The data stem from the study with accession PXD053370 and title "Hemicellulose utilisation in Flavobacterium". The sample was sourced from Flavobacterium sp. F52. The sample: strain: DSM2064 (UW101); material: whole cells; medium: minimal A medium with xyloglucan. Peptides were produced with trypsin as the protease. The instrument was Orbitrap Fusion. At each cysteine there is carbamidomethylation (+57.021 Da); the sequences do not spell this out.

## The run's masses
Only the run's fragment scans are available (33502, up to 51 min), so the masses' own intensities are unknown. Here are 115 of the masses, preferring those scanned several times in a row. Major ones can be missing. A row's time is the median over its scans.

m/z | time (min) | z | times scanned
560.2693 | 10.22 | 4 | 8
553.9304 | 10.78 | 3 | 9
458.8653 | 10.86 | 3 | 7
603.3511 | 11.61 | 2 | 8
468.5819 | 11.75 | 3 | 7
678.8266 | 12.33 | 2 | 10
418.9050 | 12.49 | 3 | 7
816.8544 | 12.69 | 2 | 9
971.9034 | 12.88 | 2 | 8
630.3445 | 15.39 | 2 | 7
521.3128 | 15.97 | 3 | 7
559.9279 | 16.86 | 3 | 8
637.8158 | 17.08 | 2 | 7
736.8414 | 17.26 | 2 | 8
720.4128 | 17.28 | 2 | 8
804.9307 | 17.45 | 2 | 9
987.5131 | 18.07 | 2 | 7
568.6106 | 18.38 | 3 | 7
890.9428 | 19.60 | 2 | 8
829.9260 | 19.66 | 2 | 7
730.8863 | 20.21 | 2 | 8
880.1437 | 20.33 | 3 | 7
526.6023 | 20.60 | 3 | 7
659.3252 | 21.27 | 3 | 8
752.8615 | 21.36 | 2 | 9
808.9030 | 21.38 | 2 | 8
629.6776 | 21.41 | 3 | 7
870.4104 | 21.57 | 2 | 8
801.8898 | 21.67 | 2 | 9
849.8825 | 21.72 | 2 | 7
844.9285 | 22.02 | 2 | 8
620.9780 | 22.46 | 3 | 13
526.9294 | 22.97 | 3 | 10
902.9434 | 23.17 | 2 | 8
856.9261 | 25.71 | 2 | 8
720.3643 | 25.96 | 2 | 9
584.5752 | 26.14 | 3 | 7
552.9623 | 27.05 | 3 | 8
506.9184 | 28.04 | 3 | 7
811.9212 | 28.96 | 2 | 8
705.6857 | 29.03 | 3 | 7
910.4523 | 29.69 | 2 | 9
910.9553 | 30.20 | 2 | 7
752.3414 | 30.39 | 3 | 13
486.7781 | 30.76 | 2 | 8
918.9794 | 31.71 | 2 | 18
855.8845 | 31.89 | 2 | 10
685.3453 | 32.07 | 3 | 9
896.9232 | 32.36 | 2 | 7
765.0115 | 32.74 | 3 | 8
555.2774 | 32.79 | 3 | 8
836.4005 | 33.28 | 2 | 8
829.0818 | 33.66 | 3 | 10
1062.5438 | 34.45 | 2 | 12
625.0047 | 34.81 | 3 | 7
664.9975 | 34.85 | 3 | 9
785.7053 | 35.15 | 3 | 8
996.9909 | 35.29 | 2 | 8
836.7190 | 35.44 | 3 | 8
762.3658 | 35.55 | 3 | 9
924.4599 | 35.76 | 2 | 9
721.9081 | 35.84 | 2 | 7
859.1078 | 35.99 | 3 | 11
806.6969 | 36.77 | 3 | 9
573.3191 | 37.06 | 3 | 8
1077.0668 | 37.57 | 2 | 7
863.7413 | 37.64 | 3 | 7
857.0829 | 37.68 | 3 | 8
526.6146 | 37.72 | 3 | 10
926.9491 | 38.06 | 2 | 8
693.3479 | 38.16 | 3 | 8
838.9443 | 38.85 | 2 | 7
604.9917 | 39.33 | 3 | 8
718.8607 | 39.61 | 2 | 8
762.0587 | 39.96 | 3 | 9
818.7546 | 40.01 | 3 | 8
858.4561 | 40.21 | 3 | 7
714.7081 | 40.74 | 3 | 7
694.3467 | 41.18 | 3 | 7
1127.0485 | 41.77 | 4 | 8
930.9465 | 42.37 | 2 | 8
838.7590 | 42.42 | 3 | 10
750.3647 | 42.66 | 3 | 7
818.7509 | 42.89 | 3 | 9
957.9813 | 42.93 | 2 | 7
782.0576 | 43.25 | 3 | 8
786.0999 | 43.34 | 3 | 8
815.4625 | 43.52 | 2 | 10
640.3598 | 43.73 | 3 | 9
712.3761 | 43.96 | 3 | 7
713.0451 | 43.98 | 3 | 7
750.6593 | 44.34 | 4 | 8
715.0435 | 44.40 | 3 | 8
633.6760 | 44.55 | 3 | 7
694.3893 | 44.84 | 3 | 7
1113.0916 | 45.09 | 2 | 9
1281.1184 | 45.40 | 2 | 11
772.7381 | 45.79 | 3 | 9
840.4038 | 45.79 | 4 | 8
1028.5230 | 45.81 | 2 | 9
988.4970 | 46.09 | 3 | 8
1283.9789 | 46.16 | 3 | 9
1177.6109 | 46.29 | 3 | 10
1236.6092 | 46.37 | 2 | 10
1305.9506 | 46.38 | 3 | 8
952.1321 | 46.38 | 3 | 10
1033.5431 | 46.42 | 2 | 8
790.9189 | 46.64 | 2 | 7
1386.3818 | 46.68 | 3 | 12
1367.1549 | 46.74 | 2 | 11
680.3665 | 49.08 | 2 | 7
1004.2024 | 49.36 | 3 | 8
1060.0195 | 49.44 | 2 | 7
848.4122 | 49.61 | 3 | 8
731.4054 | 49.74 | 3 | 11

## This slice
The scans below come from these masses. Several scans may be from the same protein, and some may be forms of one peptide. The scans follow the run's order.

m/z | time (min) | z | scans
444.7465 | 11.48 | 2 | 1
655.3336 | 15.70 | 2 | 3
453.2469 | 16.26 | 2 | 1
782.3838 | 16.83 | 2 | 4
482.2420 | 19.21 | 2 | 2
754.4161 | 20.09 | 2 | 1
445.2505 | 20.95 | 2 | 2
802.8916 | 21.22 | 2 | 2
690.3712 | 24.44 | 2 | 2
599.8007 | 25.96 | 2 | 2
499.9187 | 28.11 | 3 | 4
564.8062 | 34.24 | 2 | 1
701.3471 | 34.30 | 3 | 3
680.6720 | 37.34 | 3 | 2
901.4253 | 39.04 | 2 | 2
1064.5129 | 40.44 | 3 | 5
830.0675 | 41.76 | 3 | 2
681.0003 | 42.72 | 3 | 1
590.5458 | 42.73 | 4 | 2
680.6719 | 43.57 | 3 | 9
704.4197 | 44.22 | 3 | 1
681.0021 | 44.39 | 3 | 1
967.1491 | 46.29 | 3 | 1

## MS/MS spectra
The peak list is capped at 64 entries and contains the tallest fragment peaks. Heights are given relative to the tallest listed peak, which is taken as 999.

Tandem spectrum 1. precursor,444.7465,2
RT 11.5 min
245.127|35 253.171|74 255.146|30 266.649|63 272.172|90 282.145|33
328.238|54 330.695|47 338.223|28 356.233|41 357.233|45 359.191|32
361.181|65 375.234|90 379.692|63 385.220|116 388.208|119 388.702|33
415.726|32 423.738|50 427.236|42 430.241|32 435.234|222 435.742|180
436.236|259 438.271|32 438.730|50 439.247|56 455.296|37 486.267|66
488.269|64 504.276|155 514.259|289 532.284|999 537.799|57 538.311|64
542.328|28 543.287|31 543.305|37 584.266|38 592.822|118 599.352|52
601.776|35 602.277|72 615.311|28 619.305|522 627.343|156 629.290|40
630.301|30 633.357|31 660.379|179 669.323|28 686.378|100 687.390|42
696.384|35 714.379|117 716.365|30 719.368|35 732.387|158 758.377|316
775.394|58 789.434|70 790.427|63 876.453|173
Shortlist:
- IRDEISR (0.99)
Protein: UvrB/uvrC motif protein (BB050_01146, A0AAC9GIK7, Flavobacterium anhuiense)
Peak identities: 375.234: y3, 504.276: y4, 619.305: y5, 775.394: y6, 388.208: y6 2+, 385.220: b3, 514.259: b4, 627.343: b5, 714.379: b6, 245.127: y2-NH3, 486.267: y4-H2O, 602.277: y5-NH3, 758.377: y6-NH3, 379.692: y6-NH3 2+, 599.352: a5, 686.378: a6, 435.742: precursor-H2O 2+, 436.236: precursor-NH3 2+

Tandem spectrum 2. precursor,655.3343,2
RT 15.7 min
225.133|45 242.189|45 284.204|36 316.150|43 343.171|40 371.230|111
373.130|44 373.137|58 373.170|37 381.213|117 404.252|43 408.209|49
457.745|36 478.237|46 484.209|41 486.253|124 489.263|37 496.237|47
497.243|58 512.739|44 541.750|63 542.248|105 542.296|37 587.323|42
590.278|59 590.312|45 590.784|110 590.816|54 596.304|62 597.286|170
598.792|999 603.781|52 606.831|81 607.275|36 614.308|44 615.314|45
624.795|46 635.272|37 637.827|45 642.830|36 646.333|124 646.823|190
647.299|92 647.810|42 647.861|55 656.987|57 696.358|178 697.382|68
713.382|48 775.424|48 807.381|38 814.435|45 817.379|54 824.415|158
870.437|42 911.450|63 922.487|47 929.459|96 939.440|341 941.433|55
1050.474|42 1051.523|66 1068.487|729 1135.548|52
Shortlist:
- IKEDQVTDYAK (0.99)
Protein: Methionine synthase (metH_1, A0AAC9GH92, Flavobacterium anhuiense)
Peak identities: 381.213: y3, 496.237: y4, 597.286: y5, 696.358: y6, 824.415: y7, 939.440: y8, 1068.487: y9, 598.792: y10 2+, 242.189: b2, 371.230: b3, 486.253: b4, 614.308: b5, 713.382: b6, 814.435: b7, 929.459: b8, 478.237: y4-H2O, 807.381: y7-NH3, 1050.474: y9-H2O, 590.278: y10-NH3 2+, 596.304: b5-H2O, 911.450: b8-H2O, 646.333: precursor-H2O 2+, 646.823: precursor-NH3 2+, 316.150: internal VTD, 373.137: internal EDQ, 373.170: internal KED

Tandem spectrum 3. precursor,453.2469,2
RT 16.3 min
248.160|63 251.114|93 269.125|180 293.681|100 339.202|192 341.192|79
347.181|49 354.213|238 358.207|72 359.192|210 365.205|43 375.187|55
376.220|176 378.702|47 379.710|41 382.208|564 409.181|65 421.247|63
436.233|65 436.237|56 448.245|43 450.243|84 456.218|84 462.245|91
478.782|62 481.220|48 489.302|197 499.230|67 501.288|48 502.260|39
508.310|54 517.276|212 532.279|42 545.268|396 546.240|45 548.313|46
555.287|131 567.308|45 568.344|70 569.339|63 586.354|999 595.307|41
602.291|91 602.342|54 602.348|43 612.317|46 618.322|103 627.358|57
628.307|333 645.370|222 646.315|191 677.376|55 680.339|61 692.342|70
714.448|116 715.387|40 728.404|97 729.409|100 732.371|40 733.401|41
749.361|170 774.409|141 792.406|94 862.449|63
Shortlist:
- LM[Oxidation]HTIFK (0.90)
Protein: AsnC family transcriptional regulator (asnC_4, A0A1G5FPL7, Flavobacterium anhuiense)
Peak identities: 508.310: y4, 645.370: y5, 792.406: y6, 499.230: b4, 612.317: b5, 627.358: y5-H2O, 728.404: y6-CH4SO, 481.220: b4-H2O, 421.247: precursor-CH4SO 2+
Likely co-fragmented peptide: SKPHLNIGTIGHVDHGK [z=4] - 341.192: y3, 450.243: b4, 456.218: y4, 555.287: y5, 677.376: b6, 692.342: y6, 862.449: y8

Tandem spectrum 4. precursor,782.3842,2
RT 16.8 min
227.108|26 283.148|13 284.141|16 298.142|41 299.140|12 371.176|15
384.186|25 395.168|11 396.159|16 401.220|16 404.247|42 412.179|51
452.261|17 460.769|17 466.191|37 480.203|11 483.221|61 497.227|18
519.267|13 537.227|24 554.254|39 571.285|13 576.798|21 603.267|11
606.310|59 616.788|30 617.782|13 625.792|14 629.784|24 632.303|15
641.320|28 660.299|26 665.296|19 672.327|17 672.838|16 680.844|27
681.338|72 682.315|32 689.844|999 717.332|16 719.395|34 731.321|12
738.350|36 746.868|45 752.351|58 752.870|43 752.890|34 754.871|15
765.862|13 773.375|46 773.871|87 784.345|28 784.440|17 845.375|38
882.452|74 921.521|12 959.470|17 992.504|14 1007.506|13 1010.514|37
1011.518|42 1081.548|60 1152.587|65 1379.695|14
Shortlist:
- ANPEAAQYISDKEK (0.99)
Peak identities: 404.247: y3, 519.267: y4, 606.310: y5, 719.395: y6, 882.452: y7, 1010.514: y8, 1081.548: y9, 1152.587: y10, 576.798: y10 2+, 641.320: y11 2+, 689.844: y12 2+, 746.868: y13 2+, 412.179: b4, 483.221: b5, 554.254: b6, 682.315: b7, 845.375: b8, 992.504: y8-H2O, 632.303: y11-H2O 2+, 680.844: y12-H2O 2+, 681.338: y12-NH3 2+, 738.350: y13-NH3 2+, 466.191: b5-NH3, 537.227: b6-NH3, 665.296: b7-NH3, 384.186: a4, 773.375: precursor-H2O 2+, 773.871: precursor-NH3 2+, 298.142: internal PEA, 660.299: internal PEAAQY, 1011.518: y8 13C

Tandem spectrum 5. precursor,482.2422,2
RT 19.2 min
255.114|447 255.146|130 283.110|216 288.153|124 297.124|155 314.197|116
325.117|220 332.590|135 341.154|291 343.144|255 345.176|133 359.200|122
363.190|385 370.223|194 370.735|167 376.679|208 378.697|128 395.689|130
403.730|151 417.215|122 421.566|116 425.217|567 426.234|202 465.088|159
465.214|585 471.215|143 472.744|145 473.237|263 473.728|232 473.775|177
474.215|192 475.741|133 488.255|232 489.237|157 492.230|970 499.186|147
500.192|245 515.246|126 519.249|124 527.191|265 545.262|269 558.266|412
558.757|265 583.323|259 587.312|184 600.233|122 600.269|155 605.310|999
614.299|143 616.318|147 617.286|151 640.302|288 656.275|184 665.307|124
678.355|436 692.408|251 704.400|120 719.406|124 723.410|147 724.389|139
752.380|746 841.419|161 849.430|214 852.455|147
Shortlist:
- NPFIEESK (0.99)
Protein: Alternative complex III, protein F (NU08_3813, A0A444VUC7, Flavobacterium anhuiense)
Peak identities: 363.190: y3, 492.230: y4, 605.310: y5, 752.380: y6, 849.430: y7, 425.217: y7 2+, 345.176: y3-H2O, 474.215: y4-H2O, 587.312: y5-H2O, 473.237: precursor-H2O 2+, 473.728: precursor-NH3 2+

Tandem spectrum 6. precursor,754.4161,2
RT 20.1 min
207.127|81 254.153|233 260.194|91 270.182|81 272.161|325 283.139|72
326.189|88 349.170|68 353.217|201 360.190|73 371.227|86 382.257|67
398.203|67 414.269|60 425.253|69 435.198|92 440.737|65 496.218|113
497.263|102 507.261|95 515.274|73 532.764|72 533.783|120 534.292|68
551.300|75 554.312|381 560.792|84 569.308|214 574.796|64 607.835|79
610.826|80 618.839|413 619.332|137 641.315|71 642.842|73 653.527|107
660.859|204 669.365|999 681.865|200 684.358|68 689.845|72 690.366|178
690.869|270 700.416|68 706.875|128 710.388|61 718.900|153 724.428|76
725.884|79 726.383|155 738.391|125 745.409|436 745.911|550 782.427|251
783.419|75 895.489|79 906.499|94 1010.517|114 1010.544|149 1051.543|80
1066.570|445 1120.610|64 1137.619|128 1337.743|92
Shortlist:
- AVTVAGNLLDHNRK (0.99)
Protein: Methionine synthase (metH_1, A0AAC9GH92, Flavobacterium anhuiense)
Peak identities: 554.312: y4, 782.427: y6, 1066.570: y9, 533.783: y9 2+, 1137.619: y10, 569.308: y10 2+, 618.839: y11 2+, 1337.743: y12, 669.365: y12 2+, 718.900: y13 2+, 272.161: b3, 371.227: b4, 560.792: y10-NH3 2+, 660.859: y12-NH3 2+, 710.388: y13-NH3 2+, 254.153: b3-H2O, 353.217: b4-H2O, 745.409: precursor-H2O 2+, 745.911: precursor-NH3 2+

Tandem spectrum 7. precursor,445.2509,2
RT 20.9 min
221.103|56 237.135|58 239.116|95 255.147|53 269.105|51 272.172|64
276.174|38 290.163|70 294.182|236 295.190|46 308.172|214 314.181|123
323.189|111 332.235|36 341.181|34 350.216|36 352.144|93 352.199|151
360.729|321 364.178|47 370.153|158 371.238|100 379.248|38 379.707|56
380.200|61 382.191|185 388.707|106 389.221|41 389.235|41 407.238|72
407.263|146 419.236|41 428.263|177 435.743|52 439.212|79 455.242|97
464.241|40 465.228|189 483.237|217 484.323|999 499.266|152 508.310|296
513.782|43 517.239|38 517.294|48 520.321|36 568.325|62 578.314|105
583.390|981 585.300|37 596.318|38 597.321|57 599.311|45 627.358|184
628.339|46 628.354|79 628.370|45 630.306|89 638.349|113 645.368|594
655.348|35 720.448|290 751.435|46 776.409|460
Relative to scan 3, this peptide measures about 15.99 Da lighter. Recurring here: that scan's y4 and y5. Shifted by that mass: that scan's b4 to 483.237, b5 to 596.318, y6 to 776.409.
Shortlist:
- LMHTIFK (0.99)
Protein: AsnC family transcriptional regulator (asnC_4, A0A1G5FPL7, Flavobacterium anhuiense)
Peak identities: 294.182: y2, 407.263: y3, 508.310: y4, 645.368: y5, 323.189: y5 2+, 776.409: y6, 388.707: y6 2+, 382.191: b3, 483.237: b4, 596.318: b5, 627.358: y5-H2O, 628.339: y5-NH3, 314.181: y5-H2O 2+, 379.707: y6-H2O 2+, 380.200: y6-NH3 2+, 364.178: b3-H2O, 465.228: b4-H2O, 578.314: b5-H2O, 455.242: a4, 568.325: a5, 352.144: internal MHT-H2O, 370.153: internal MHT, 499.266: internal HTIF

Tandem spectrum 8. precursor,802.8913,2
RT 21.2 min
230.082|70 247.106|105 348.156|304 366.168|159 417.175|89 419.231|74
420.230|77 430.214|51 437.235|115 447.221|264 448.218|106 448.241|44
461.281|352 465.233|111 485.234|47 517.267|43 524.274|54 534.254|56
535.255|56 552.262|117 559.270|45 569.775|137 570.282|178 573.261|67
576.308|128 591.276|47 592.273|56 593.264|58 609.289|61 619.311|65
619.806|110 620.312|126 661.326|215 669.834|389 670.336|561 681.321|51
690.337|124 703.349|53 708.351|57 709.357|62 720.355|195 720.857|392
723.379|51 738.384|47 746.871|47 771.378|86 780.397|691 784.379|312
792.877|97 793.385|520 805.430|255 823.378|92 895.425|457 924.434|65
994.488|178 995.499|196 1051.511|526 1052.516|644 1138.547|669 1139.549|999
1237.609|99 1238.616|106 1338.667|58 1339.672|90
Shortlist: unknown
A peptide near this m/z would explain some peaks: YTTVSGVDGFDGTRK [z=2] - 366.168: b3, 461.281: y4, 465.233: b4, 552.262: b5, 576.308: y5, 609.289: b6, 723.379: y6, 780.397: y7, 823.378: b8, 895.425: y8, 1051.511: y10, 1138.547: y11, 1237.609: y12, 1338.667: y13

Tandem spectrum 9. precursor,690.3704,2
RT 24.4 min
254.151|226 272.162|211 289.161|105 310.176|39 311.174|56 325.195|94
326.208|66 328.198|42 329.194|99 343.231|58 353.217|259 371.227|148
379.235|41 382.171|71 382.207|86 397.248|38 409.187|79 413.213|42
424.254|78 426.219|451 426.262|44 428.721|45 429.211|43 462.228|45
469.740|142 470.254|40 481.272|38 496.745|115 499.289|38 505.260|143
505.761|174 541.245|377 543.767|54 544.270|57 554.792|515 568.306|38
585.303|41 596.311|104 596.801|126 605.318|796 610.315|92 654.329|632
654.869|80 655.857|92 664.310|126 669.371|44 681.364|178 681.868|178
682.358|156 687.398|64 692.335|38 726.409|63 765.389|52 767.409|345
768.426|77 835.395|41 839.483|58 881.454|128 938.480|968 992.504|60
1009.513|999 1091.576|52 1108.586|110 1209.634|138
Relative to scan 6, this peptide measures about 128.09 Da lighter. Shared peaks include scan 6's b3 and b4. Moved by the same mass, divided by the ion's charge: that scan's y4 to 426.219 (y3 here), y6 to 654.329 (y5 here), y9 to 938.480 (y8 here), y9 2+ to 469.740 (y8 2+ here), y10 to 1009.513 (y9 here).
Shortlist:
- AVTVAGNLLDHNR (0.99)
Protein: Methionine synthase (metH_1, A0AAC9GH92, Flavobacterium anhuiense)
Peak identities: 289.161: y2, 426.219: y3, 541.245: y4, 654.329: y5, 767.409: y6, 881.454: y7, 938.480: y8, 469.740: y8 2+, 1009.513: y9, 505.260: y9 2+, 1108.586: y10, 554.792: y10 2+, 1209.634: y11, 605.318: y11 2+, 272.162: b3, 371.227: b4, 499.289: b6, 726.409: b8, 839.483: b9, 1091.576: b11, 409.187: y3-NH3, 992.504: y9-NH3, 496.745: y9-NH3 2+, 596.801: y11-NH3 2+, 254.151: b3-H2O, 353.217: b4-H2O, 424.254: b5-H2O, 481.272: b6-H2O, 596.311: b7-NH3, 343.231: a4, 681.364: precursor-H2O 2+, 681.868: precursor-NH3 2+, 505.761: y9 2+ 13C

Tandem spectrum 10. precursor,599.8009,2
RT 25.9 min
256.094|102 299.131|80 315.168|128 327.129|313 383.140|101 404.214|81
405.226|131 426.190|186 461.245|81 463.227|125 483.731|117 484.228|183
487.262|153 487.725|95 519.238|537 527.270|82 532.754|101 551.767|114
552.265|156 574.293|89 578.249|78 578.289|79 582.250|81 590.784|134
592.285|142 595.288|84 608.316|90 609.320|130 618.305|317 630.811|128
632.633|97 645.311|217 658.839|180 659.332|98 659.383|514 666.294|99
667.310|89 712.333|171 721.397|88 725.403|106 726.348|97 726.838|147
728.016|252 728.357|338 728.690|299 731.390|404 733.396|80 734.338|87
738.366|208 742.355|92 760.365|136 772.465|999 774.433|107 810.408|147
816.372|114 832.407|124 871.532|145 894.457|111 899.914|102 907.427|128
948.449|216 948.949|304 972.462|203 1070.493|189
Shortlist:
- KYFDASPWGK (0.90)
Protein: Predicted O-methyltransferase YrrM (SAMN02927916_4471, A0ABY0M3P2, Flavobacterium anhuiense)
Peak identities: 487.262: y4, 574.293: y5, 760.365: y7, 907.427: y8, 1070.493: y9, 712.333: b6, 742.355: y7-H2O, 590.784: precursor-H2O 2+

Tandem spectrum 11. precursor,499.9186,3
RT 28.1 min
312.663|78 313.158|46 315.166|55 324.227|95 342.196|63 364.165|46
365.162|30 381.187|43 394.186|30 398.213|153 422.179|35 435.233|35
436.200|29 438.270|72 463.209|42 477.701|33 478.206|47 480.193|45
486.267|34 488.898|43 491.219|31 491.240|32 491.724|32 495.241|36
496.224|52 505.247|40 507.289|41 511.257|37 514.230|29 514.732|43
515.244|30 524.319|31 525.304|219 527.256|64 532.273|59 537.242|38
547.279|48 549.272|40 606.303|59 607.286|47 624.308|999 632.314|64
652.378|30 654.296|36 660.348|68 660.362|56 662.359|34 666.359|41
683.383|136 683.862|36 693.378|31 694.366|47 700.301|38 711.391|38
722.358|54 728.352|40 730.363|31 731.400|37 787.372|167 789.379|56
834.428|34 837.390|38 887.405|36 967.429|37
Shortlist: unidentified

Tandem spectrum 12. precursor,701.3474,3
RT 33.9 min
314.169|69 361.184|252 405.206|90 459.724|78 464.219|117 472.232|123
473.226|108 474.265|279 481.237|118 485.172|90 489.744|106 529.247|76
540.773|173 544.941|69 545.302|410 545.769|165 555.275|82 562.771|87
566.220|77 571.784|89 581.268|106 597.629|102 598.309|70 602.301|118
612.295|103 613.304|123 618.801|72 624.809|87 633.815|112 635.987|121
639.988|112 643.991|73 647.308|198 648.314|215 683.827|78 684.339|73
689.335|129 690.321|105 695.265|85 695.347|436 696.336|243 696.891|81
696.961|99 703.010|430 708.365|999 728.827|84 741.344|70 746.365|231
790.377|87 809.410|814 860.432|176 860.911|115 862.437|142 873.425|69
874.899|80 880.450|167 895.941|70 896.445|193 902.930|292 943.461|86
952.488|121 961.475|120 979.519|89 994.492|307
Shortlist: unidentified

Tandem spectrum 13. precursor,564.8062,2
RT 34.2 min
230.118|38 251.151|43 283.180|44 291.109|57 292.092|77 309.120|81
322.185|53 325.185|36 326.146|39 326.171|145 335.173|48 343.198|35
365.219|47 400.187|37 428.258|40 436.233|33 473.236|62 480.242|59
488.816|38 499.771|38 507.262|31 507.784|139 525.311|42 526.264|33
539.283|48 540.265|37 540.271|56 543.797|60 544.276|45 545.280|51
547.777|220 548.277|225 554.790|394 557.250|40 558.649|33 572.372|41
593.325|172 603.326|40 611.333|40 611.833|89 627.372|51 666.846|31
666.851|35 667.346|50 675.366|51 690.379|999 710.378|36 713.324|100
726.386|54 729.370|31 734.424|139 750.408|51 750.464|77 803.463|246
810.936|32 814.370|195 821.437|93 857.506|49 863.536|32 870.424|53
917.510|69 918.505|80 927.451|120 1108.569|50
Shortlist:
- NPNLPLDFAK (0.99)
Peak identities: 365.219: y3, 480.242: y4, 593.325: y5, 690.379: y6, 803.463: y7, 917.510: y8, 507.784: y9 2+, 326.146: b3, 309.120: b3-NH3, 325.185: internal PNL, 326.171: internal PLD, 473.236: internal PLDF, 544.276: internal PLDFA, 918.505: y8 13C

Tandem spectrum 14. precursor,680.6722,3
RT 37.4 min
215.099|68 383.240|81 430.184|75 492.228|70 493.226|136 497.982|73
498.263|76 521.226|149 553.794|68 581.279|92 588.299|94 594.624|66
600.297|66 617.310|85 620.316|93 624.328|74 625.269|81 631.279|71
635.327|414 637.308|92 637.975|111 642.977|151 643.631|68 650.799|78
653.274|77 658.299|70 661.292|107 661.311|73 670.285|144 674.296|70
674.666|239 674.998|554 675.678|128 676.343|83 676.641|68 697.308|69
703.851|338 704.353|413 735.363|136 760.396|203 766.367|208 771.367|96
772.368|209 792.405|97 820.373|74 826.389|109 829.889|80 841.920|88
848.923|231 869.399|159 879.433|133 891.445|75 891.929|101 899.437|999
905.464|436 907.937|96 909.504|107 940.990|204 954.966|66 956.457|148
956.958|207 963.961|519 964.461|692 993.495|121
Shortlist:
- IEDYIHYLNLMHDVHK (0.99)
Peak identities: 383.240: y3, 498.263: y4, 635.327: y5, 766.367: y6, 993.495: y8, 553.794: y9 2+, 703.851: y11 2+, 760.396: y12 2+, 841.920: y13 2+, 899.437: y14 2+, 963.961: y15 2+, 642.977: y15 3+, 521.226: b4, 771.367: b6, 581.279: b9 2+, 617.310: y5-H2O, 954.966: y15-H2O 2+, 820.373: b13-H2O 2+, 493.226: a4, 674.666: precursor-H2O 3+, 674.998: precursor-NH3 3+, 704.353: y11 2+ 13C, 964.461: y15 2+ 13C

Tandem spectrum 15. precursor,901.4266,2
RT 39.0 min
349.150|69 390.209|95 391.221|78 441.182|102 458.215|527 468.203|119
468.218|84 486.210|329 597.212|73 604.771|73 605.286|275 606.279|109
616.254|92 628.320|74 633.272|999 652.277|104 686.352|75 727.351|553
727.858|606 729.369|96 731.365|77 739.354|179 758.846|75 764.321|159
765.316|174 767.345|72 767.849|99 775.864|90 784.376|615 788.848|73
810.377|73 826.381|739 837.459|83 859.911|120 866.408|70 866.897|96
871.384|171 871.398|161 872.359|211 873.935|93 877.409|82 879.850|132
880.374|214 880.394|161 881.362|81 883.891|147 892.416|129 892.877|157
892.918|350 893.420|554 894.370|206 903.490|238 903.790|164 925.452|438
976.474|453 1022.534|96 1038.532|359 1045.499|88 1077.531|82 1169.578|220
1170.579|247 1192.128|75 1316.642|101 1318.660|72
Shortlist:
- AYNHFMLVSYWSQR (0.99)
Peak identities: 390.209: y3, 739.354: y5, 826.381: y6, 925.452: y7, 1038.532: y8, 1169.578: y9, 1316.642: y10, 727.351: y11 2+, 784.376: y12 2+, 349.150: b3, 486.210: b4, 633.272: b5, 764.321: b6, 877.409: b7, 976.474: b8, 775.864: y12-NH3 2+, 468.203: b4-H2O, 616.254: b5-NH3, 1045.499: b9-H2O, 604.771: b10-H2O 2+, 458.215: a4, 605.286: a5, 892.416: precursor-H2O 2+, 892.918: precursor-NH3 2+, 727.858: y11 2+ 13C, 893.420: precursor-NH3 2+ 13C, 1170.579: y9 13C

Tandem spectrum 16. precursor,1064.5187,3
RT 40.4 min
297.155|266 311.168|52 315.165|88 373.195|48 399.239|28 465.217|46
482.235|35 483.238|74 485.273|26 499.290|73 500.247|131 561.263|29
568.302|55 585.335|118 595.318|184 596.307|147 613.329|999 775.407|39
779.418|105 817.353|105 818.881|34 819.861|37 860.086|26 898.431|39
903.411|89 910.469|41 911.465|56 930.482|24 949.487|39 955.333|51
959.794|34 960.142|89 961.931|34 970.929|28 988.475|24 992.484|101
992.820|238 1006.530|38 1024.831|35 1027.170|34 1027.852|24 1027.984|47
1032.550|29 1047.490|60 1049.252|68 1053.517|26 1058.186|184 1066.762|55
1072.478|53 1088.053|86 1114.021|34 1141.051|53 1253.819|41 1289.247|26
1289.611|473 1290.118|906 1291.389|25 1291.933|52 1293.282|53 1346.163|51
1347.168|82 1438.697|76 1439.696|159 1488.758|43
Shortlist: no confident match

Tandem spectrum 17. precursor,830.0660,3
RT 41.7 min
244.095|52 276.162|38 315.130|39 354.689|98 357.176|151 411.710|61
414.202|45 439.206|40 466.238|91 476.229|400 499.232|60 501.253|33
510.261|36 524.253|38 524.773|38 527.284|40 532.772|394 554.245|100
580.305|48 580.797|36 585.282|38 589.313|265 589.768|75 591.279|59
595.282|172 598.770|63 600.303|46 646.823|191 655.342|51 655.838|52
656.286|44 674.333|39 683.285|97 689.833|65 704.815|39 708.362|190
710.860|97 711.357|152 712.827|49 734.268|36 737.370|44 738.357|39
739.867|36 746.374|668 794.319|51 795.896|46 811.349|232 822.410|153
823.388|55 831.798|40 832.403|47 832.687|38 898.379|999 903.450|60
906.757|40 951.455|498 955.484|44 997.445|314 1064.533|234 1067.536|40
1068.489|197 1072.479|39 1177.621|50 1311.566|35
Shortlist:
- HSLQELNELLDQAVSQEDYEK (0.99)
Protein: UvrB/uvrC motif protein (BB050_01146, A0AAC9GIK7, Flavobacterium anhuiense)
Peak identities: 554.245: y4, 683.285: y5, 811.349: y6, 898.379: y7, 997.445: y8, 499.232: y8 2+, 1068.489: y9, 598.770: y10 2+, 1311.566: y11, 656.286: y11 2+, 712.827: y12 2+, 466.238: b4, 595.282: b5, 708.362: b6, 354.689: b6 2+, 822.410: b7, 411.710: b7 2+, 951.455: b8, 476.229: b8 2+, 1064.533: b9, 532.772: b9 2+, 1177.621: b10, 589.313: b10 2+, 646.823: b11 2+, 710.860: b12 2+, 746.374: b13 2+, 795.896: b14 2+, 903.450: b16 2+, 794.319: y6-NH3, 589.768: y10-H2O 2+, 524.253: b9-NH3 2+, 580.305: b10-H2O 2+, 580.797: b10-NH3 2+, 737.370: b13-H2O 2+, 244.095: internal NE, 315.130: internal DQA, 357.176: internal ELN, 711.357: b12 2+ 13C

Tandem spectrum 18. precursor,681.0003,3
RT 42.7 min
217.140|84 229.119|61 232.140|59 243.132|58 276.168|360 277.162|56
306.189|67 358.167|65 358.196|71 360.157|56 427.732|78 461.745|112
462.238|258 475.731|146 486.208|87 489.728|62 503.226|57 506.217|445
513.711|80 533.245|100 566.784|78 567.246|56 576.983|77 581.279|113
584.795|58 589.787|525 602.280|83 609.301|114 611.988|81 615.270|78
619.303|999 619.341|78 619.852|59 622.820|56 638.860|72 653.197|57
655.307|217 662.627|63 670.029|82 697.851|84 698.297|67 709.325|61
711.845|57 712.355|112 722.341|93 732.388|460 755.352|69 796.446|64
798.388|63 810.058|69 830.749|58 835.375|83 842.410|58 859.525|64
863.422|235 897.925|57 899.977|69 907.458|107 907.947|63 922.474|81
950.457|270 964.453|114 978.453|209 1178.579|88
Shortlist:
- LDEVDHQILDMLIDN[Deamidated]TR (0.99)
Protein: AsnC family transcriptional regulator (asnC_4, A0A1G5FPL7, Flavobacterium anhuiense)
Peak identities: 276.168: y2, 506.217: y4, 619.303: y5, 732.388: y6, 863.422: y7, 978.453: y8, 489.728: y8 2+, 842.410: y14 2+, 964.453: y16 2+, 229.119: b2, 358.167: b3, 709.325: b6, 950.457: b8, 475.731: b8 2+, 1178.579: b10, 589.787: b10 2+, 655.307: b11 2+, 711.845: b12 2+, 602.280: y5-NH3, 897.925: y15-H2O 2+, 581.279: b10-NH3 2+, 360.157: internal LDM

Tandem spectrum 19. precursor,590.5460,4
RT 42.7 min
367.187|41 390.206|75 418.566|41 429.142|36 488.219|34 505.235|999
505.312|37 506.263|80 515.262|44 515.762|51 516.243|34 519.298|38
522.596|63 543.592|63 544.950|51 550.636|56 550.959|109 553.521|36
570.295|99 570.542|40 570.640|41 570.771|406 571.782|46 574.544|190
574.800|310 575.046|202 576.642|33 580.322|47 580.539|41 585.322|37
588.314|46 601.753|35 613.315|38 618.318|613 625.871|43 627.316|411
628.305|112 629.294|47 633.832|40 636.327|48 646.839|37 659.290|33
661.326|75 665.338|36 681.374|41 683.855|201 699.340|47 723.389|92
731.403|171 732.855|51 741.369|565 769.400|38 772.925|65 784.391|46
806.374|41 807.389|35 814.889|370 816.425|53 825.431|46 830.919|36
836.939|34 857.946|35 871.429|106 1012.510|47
Shortlist:
- FRLDEVDHQILDM[Oxidation]LIDNTR (0.99)
Protein: AsnC family transcriptional regulator (asnC_4, A0A1G5FPL7, Flavobacterium anhuiense)
Peak identities: 390.206: y3, 505.235: y4, 618.318: y5, 731.403: y6, 661.326: b5, 570.771: b9 2+, 627.316: b10 2+, 683.855: b11 2+, 741.369: b12 2+, 814.889: b13 2+, 543.592: b13 3+, 871.429: b14 2+, 665.338: y11-H2O 2+, 515.262: b4-NH3, 732.855: b12-NH3 2+, 806.374: b13-NH3 2+, 574.544: precursor-CH4SO 4+, 574.800: precursor-CH4SO 4+ 13C, 575.046: precursor-CH4SO 4+ 13C2

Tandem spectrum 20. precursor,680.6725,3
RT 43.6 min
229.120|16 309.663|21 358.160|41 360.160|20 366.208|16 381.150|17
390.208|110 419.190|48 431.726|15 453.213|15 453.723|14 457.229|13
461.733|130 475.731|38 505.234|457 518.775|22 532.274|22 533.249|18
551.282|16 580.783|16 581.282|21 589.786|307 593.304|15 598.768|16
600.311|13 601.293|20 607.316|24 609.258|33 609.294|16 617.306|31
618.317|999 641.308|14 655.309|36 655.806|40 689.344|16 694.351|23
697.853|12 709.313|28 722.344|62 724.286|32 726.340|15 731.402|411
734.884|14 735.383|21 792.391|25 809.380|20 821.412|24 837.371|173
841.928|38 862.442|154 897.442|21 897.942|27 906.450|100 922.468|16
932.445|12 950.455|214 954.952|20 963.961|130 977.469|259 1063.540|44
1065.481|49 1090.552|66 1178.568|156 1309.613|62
Compared with scan 18, the neutral mass is about 0.98 Da lighter. The peaks in common include scan 18's b2, b3, b6, b8, b8 2+, b10, b10 2+ and b11 2+. Moved by the same mass: that scan's y4 to 505.234, y5 to 618.317, y6 to 731.402, y7 to 862.442, y8 to 977.469.
Shortlist:
- LDEVDHQILDMLIDNTR (0.99)
Protein: AsnC family transcriptional regulator (asnC_4, A0A1G5FPL7, Flavobacterium anhuiense)
Peak identities: 390.208: y3, 505.234: y4, 618.317: y5, 309.663: y5 2+, 731.402: y6, 366.208: y6 2+, 862.442: y7, 431.726: y7 2+, 977.469: y8, 1090.552: y9, 734.884: y12 2+, 792.391: y13 2+, 841.928: y14 2+, 906.450: y15 2+, 963.961: y16 2+, 229.120: b2, 358.160: b3, 457.229: b4, 709.313: b6, 837.371: b7, 419.190: b7 2+, 950.455: b8, 475.731: b8 2+, 1063.540: b9, 532.274: b9 2+, 1178.568: b10, 589.786: b10 2+, 1309.613: b11, 655.309: b11 2+, 600.311: y5-H2O, 601.293: y5-NH3, 897.442: y15-H2O 2+, 897.942: y15-NH3 2+, 954.952: y16-H2O 2+, 932.445: b8-H2O, 580.783: b10-H2O 2+, 809.380: a7, 360.160: internal LDM, 381.150: internal DHQ, 581.282: b10-H2O 2+ 13C, 655.806: b11 2+ 13C, 735.383: y12 2+ 13C

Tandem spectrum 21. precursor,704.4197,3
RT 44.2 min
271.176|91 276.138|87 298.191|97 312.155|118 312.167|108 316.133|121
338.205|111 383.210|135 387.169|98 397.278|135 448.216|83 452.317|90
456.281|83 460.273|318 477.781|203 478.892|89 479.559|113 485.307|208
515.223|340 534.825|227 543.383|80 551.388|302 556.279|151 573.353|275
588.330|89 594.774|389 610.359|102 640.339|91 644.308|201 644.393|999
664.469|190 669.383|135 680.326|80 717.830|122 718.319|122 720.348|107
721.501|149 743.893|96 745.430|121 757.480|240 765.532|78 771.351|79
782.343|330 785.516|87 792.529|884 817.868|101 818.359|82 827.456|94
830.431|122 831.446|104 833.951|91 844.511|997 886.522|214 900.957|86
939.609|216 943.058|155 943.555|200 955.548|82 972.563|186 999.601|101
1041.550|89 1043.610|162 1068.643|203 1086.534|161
Shortlist:
- KLPIVIGAFEAQSIAIALEK (0.99)
Protein: UvrB/uvrC motif protein (BB050_01146, A0AAC9GIK7, Flavobacterium anhuiense)
Peak identities: 460.273: y4, 573.353: y5, 644.393: y6, 757.480: y7, 844.511: y8, 972.563: y9, 1043.610: y10, 452.317: b4, 551.388: b5, 664.469: b6, 721.501: b7, 792.529: b8, 939.609: b9, 1068.643: b10, 534.825: b10 2+, 955.548: y9-NH3, 477.781: y9-H2O 2+, 669.383: b13-NH3 2+

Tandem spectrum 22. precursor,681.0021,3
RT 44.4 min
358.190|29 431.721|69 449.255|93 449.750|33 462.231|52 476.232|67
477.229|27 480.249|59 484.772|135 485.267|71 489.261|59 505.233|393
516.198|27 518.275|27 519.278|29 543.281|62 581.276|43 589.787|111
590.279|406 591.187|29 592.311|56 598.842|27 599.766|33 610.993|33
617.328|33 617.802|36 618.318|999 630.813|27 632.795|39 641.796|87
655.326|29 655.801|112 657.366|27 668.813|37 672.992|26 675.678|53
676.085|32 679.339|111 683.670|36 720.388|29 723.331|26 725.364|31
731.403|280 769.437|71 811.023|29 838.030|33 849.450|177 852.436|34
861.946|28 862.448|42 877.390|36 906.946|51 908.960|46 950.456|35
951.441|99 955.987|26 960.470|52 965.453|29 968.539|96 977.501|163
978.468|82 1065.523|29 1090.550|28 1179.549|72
Compared with scan 20, this peptide measures about 0.99 Da heavier. The peaks in common include that scan's y4, y5, y6, y7, y7 2+ and y9. Shifted by that mass, divided by the ion's charge: scan 20's b8 to 951.441, b8 2+ to 476.232, b10 to 1179.549, b10 2+ to 590.279, b11 2+ to 655.801.
Shortlist:
- LDEVDHQ[Deamidated]ILDMLIDNTR (0.75)
Protein: AsnC family transcriptional regulator (asnC_4, A0A1G5FPL7, Flavobacterium anhuiense), if the peptide is right
Peak identities: 505.233: y4, 618.318: y5, 731.403: y6, 862.448: y7, 431.721: y7 2+, 1090.550: y9, 906.946: y15 2+, 951.441: b8, 476.232: b8 2+, 1179.549: b10, 590.279: b10 2+, 655.801: b11 2+, 581.276: b10-H2O 2+

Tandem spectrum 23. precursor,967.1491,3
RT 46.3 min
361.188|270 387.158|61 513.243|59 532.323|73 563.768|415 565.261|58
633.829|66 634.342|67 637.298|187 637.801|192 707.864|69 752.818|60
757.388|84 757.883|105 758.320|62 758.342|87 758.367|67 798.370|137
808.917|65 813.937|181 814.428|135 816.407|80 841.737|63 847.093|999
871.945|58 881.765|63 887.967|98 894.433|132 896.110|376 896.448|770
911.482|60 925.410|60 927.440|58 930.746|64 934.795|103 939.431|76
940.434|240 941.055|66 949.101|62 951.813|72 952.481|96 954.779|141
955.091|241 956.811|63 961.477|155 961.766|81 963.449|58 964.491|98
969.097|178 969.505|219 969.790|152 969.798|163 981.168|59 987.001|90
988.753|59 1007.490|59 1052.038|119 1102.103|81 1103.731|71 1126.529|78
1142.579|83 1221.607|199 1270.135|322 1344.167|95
Shortlist:
- VNFPPQDIIFDLNIFPVATGMEEHR (0.90)
Protein: Methionine synthase (metH_1, A0AAC9GH92, Flavobacterium anhuiense)
Peak identities: 758.320: y6, 1126.529: y10, 563.768: y10 2+, 637.298: y11 2+, 1221.607: y21 2+, 1270.135: y22 2+, 847.093: y22 3+, 896.110: y23 3+, 361.188: b3, 798.370: b7, 894.433: b8-NH3, 961.477: precursor-NH3 3+, 637.801: y11 2+ 13C, 896.448: y23 3+ 13C

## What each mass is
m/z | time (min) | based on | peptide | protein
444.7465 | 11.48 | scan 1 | IRDEISR | UvrB/uvrC motif protein (A0AAC9GIK7)
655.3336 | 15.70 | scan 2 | IKEDQVTDYAK | Methionine synthase (A0AAC9GH92)
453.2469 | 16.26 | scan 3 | LM[Oxidation]HTIFK | AsnC family transcriptional regulator (A0A1G5FPL7)
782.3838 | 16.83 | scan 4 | ANPEAAQYISDKEK | -
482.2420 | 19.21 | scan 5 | NPFIEESK | Alternative complex III, protein F (A0A444VUC7)
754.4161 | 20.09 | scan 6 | AVTVAGNLLDHNRK | Methionine synthase (A0AAC9GH92)
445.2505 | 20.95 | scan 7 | LMHTIFK | AsnC family transcriptional regulator (A0A1G5FPL7)
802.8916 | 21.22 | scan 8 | not assigned | -
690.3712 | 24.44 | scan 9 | AVTVAGNLLDHNR | Methionine synthase (A0AAC9GH92)
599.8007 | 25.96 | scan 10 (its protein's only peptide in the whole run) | KYFDASPWGK | Predicted O-methyltransferase YrrM (A0ABY0M3P2) (rests on one peptide)
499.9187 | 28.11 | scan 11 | not assigned | -
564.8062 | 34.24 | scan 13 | NPNLPLDFAK | -
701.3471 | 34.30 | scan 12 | not assigned | -
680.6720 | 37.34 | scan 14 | IEDYIHYLNLMHDVHK | -
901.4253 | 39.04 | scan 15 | AYNHFMLVSYWSQR | -
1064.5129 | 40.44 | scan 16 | not assigned | -
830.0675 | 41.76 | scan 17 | HSLQELNELLDQAVSQEDYEK | UvrB/uvrC motif protein (A0AAC9GIK7)
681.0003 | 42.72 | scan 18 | LDEVDHQILDMLIDN[Deamidated]TR | AsnC family transcriptional regulator (A0A1G5FPL7)
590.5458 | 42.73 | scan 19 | FRLDEVDHQILDM[Oxidation]LIDNTR | AsnC family transcriptional regulator (A0A1G5FPL7)
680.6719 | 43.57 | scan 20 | LDEVDHQILDMLIDNTR | AsnC family transcriptional regulator (A0A1G5FPL7)
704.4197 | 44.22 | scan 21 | KLPIVIGAFEAQSIAIALEK | UvrB/uvrC motif protein (A0AAC9GIK7)
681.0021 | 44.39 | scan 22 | LDEVDHQ[Deamidated]ILDMLIDNTR (uncertain) | AsnC family transcriptional regulator (A0A1G5FPL7), if the peptide is right
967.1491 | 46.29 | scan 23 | VNFPPQDIIFDLNIFPVATGMEEHR | Methionine synthase (A0AAC9GH92)

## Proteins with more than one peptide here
- Scans 1, 17 and 21: 3 peptides of UvrB/uvrC motif protein (BB050_01146, A0AAC9GIK7, Flavobacterium anhuiense). These scans cover residues 40-59, 183-203 and 207-213 of its 214 residues.
- Scans 2, 6, 9 and 23: 4 peptides of Methionine synthase (metH_1, A0AAC9GH92, Flavobacterium anhuiense). These scans cover residues 180-204, 531-544 and 862-872 of its 891 residues.
- Scans 3, 7, 18, 19 and 20: 3 peptides of AsnC family transcriptional regulator (asnC_4, A0A1G5FPL7, Flavobacterium anhuiense). These scans cover residues 4-22 and 151-157 of its 159 residues. Scan 22 may belong here too.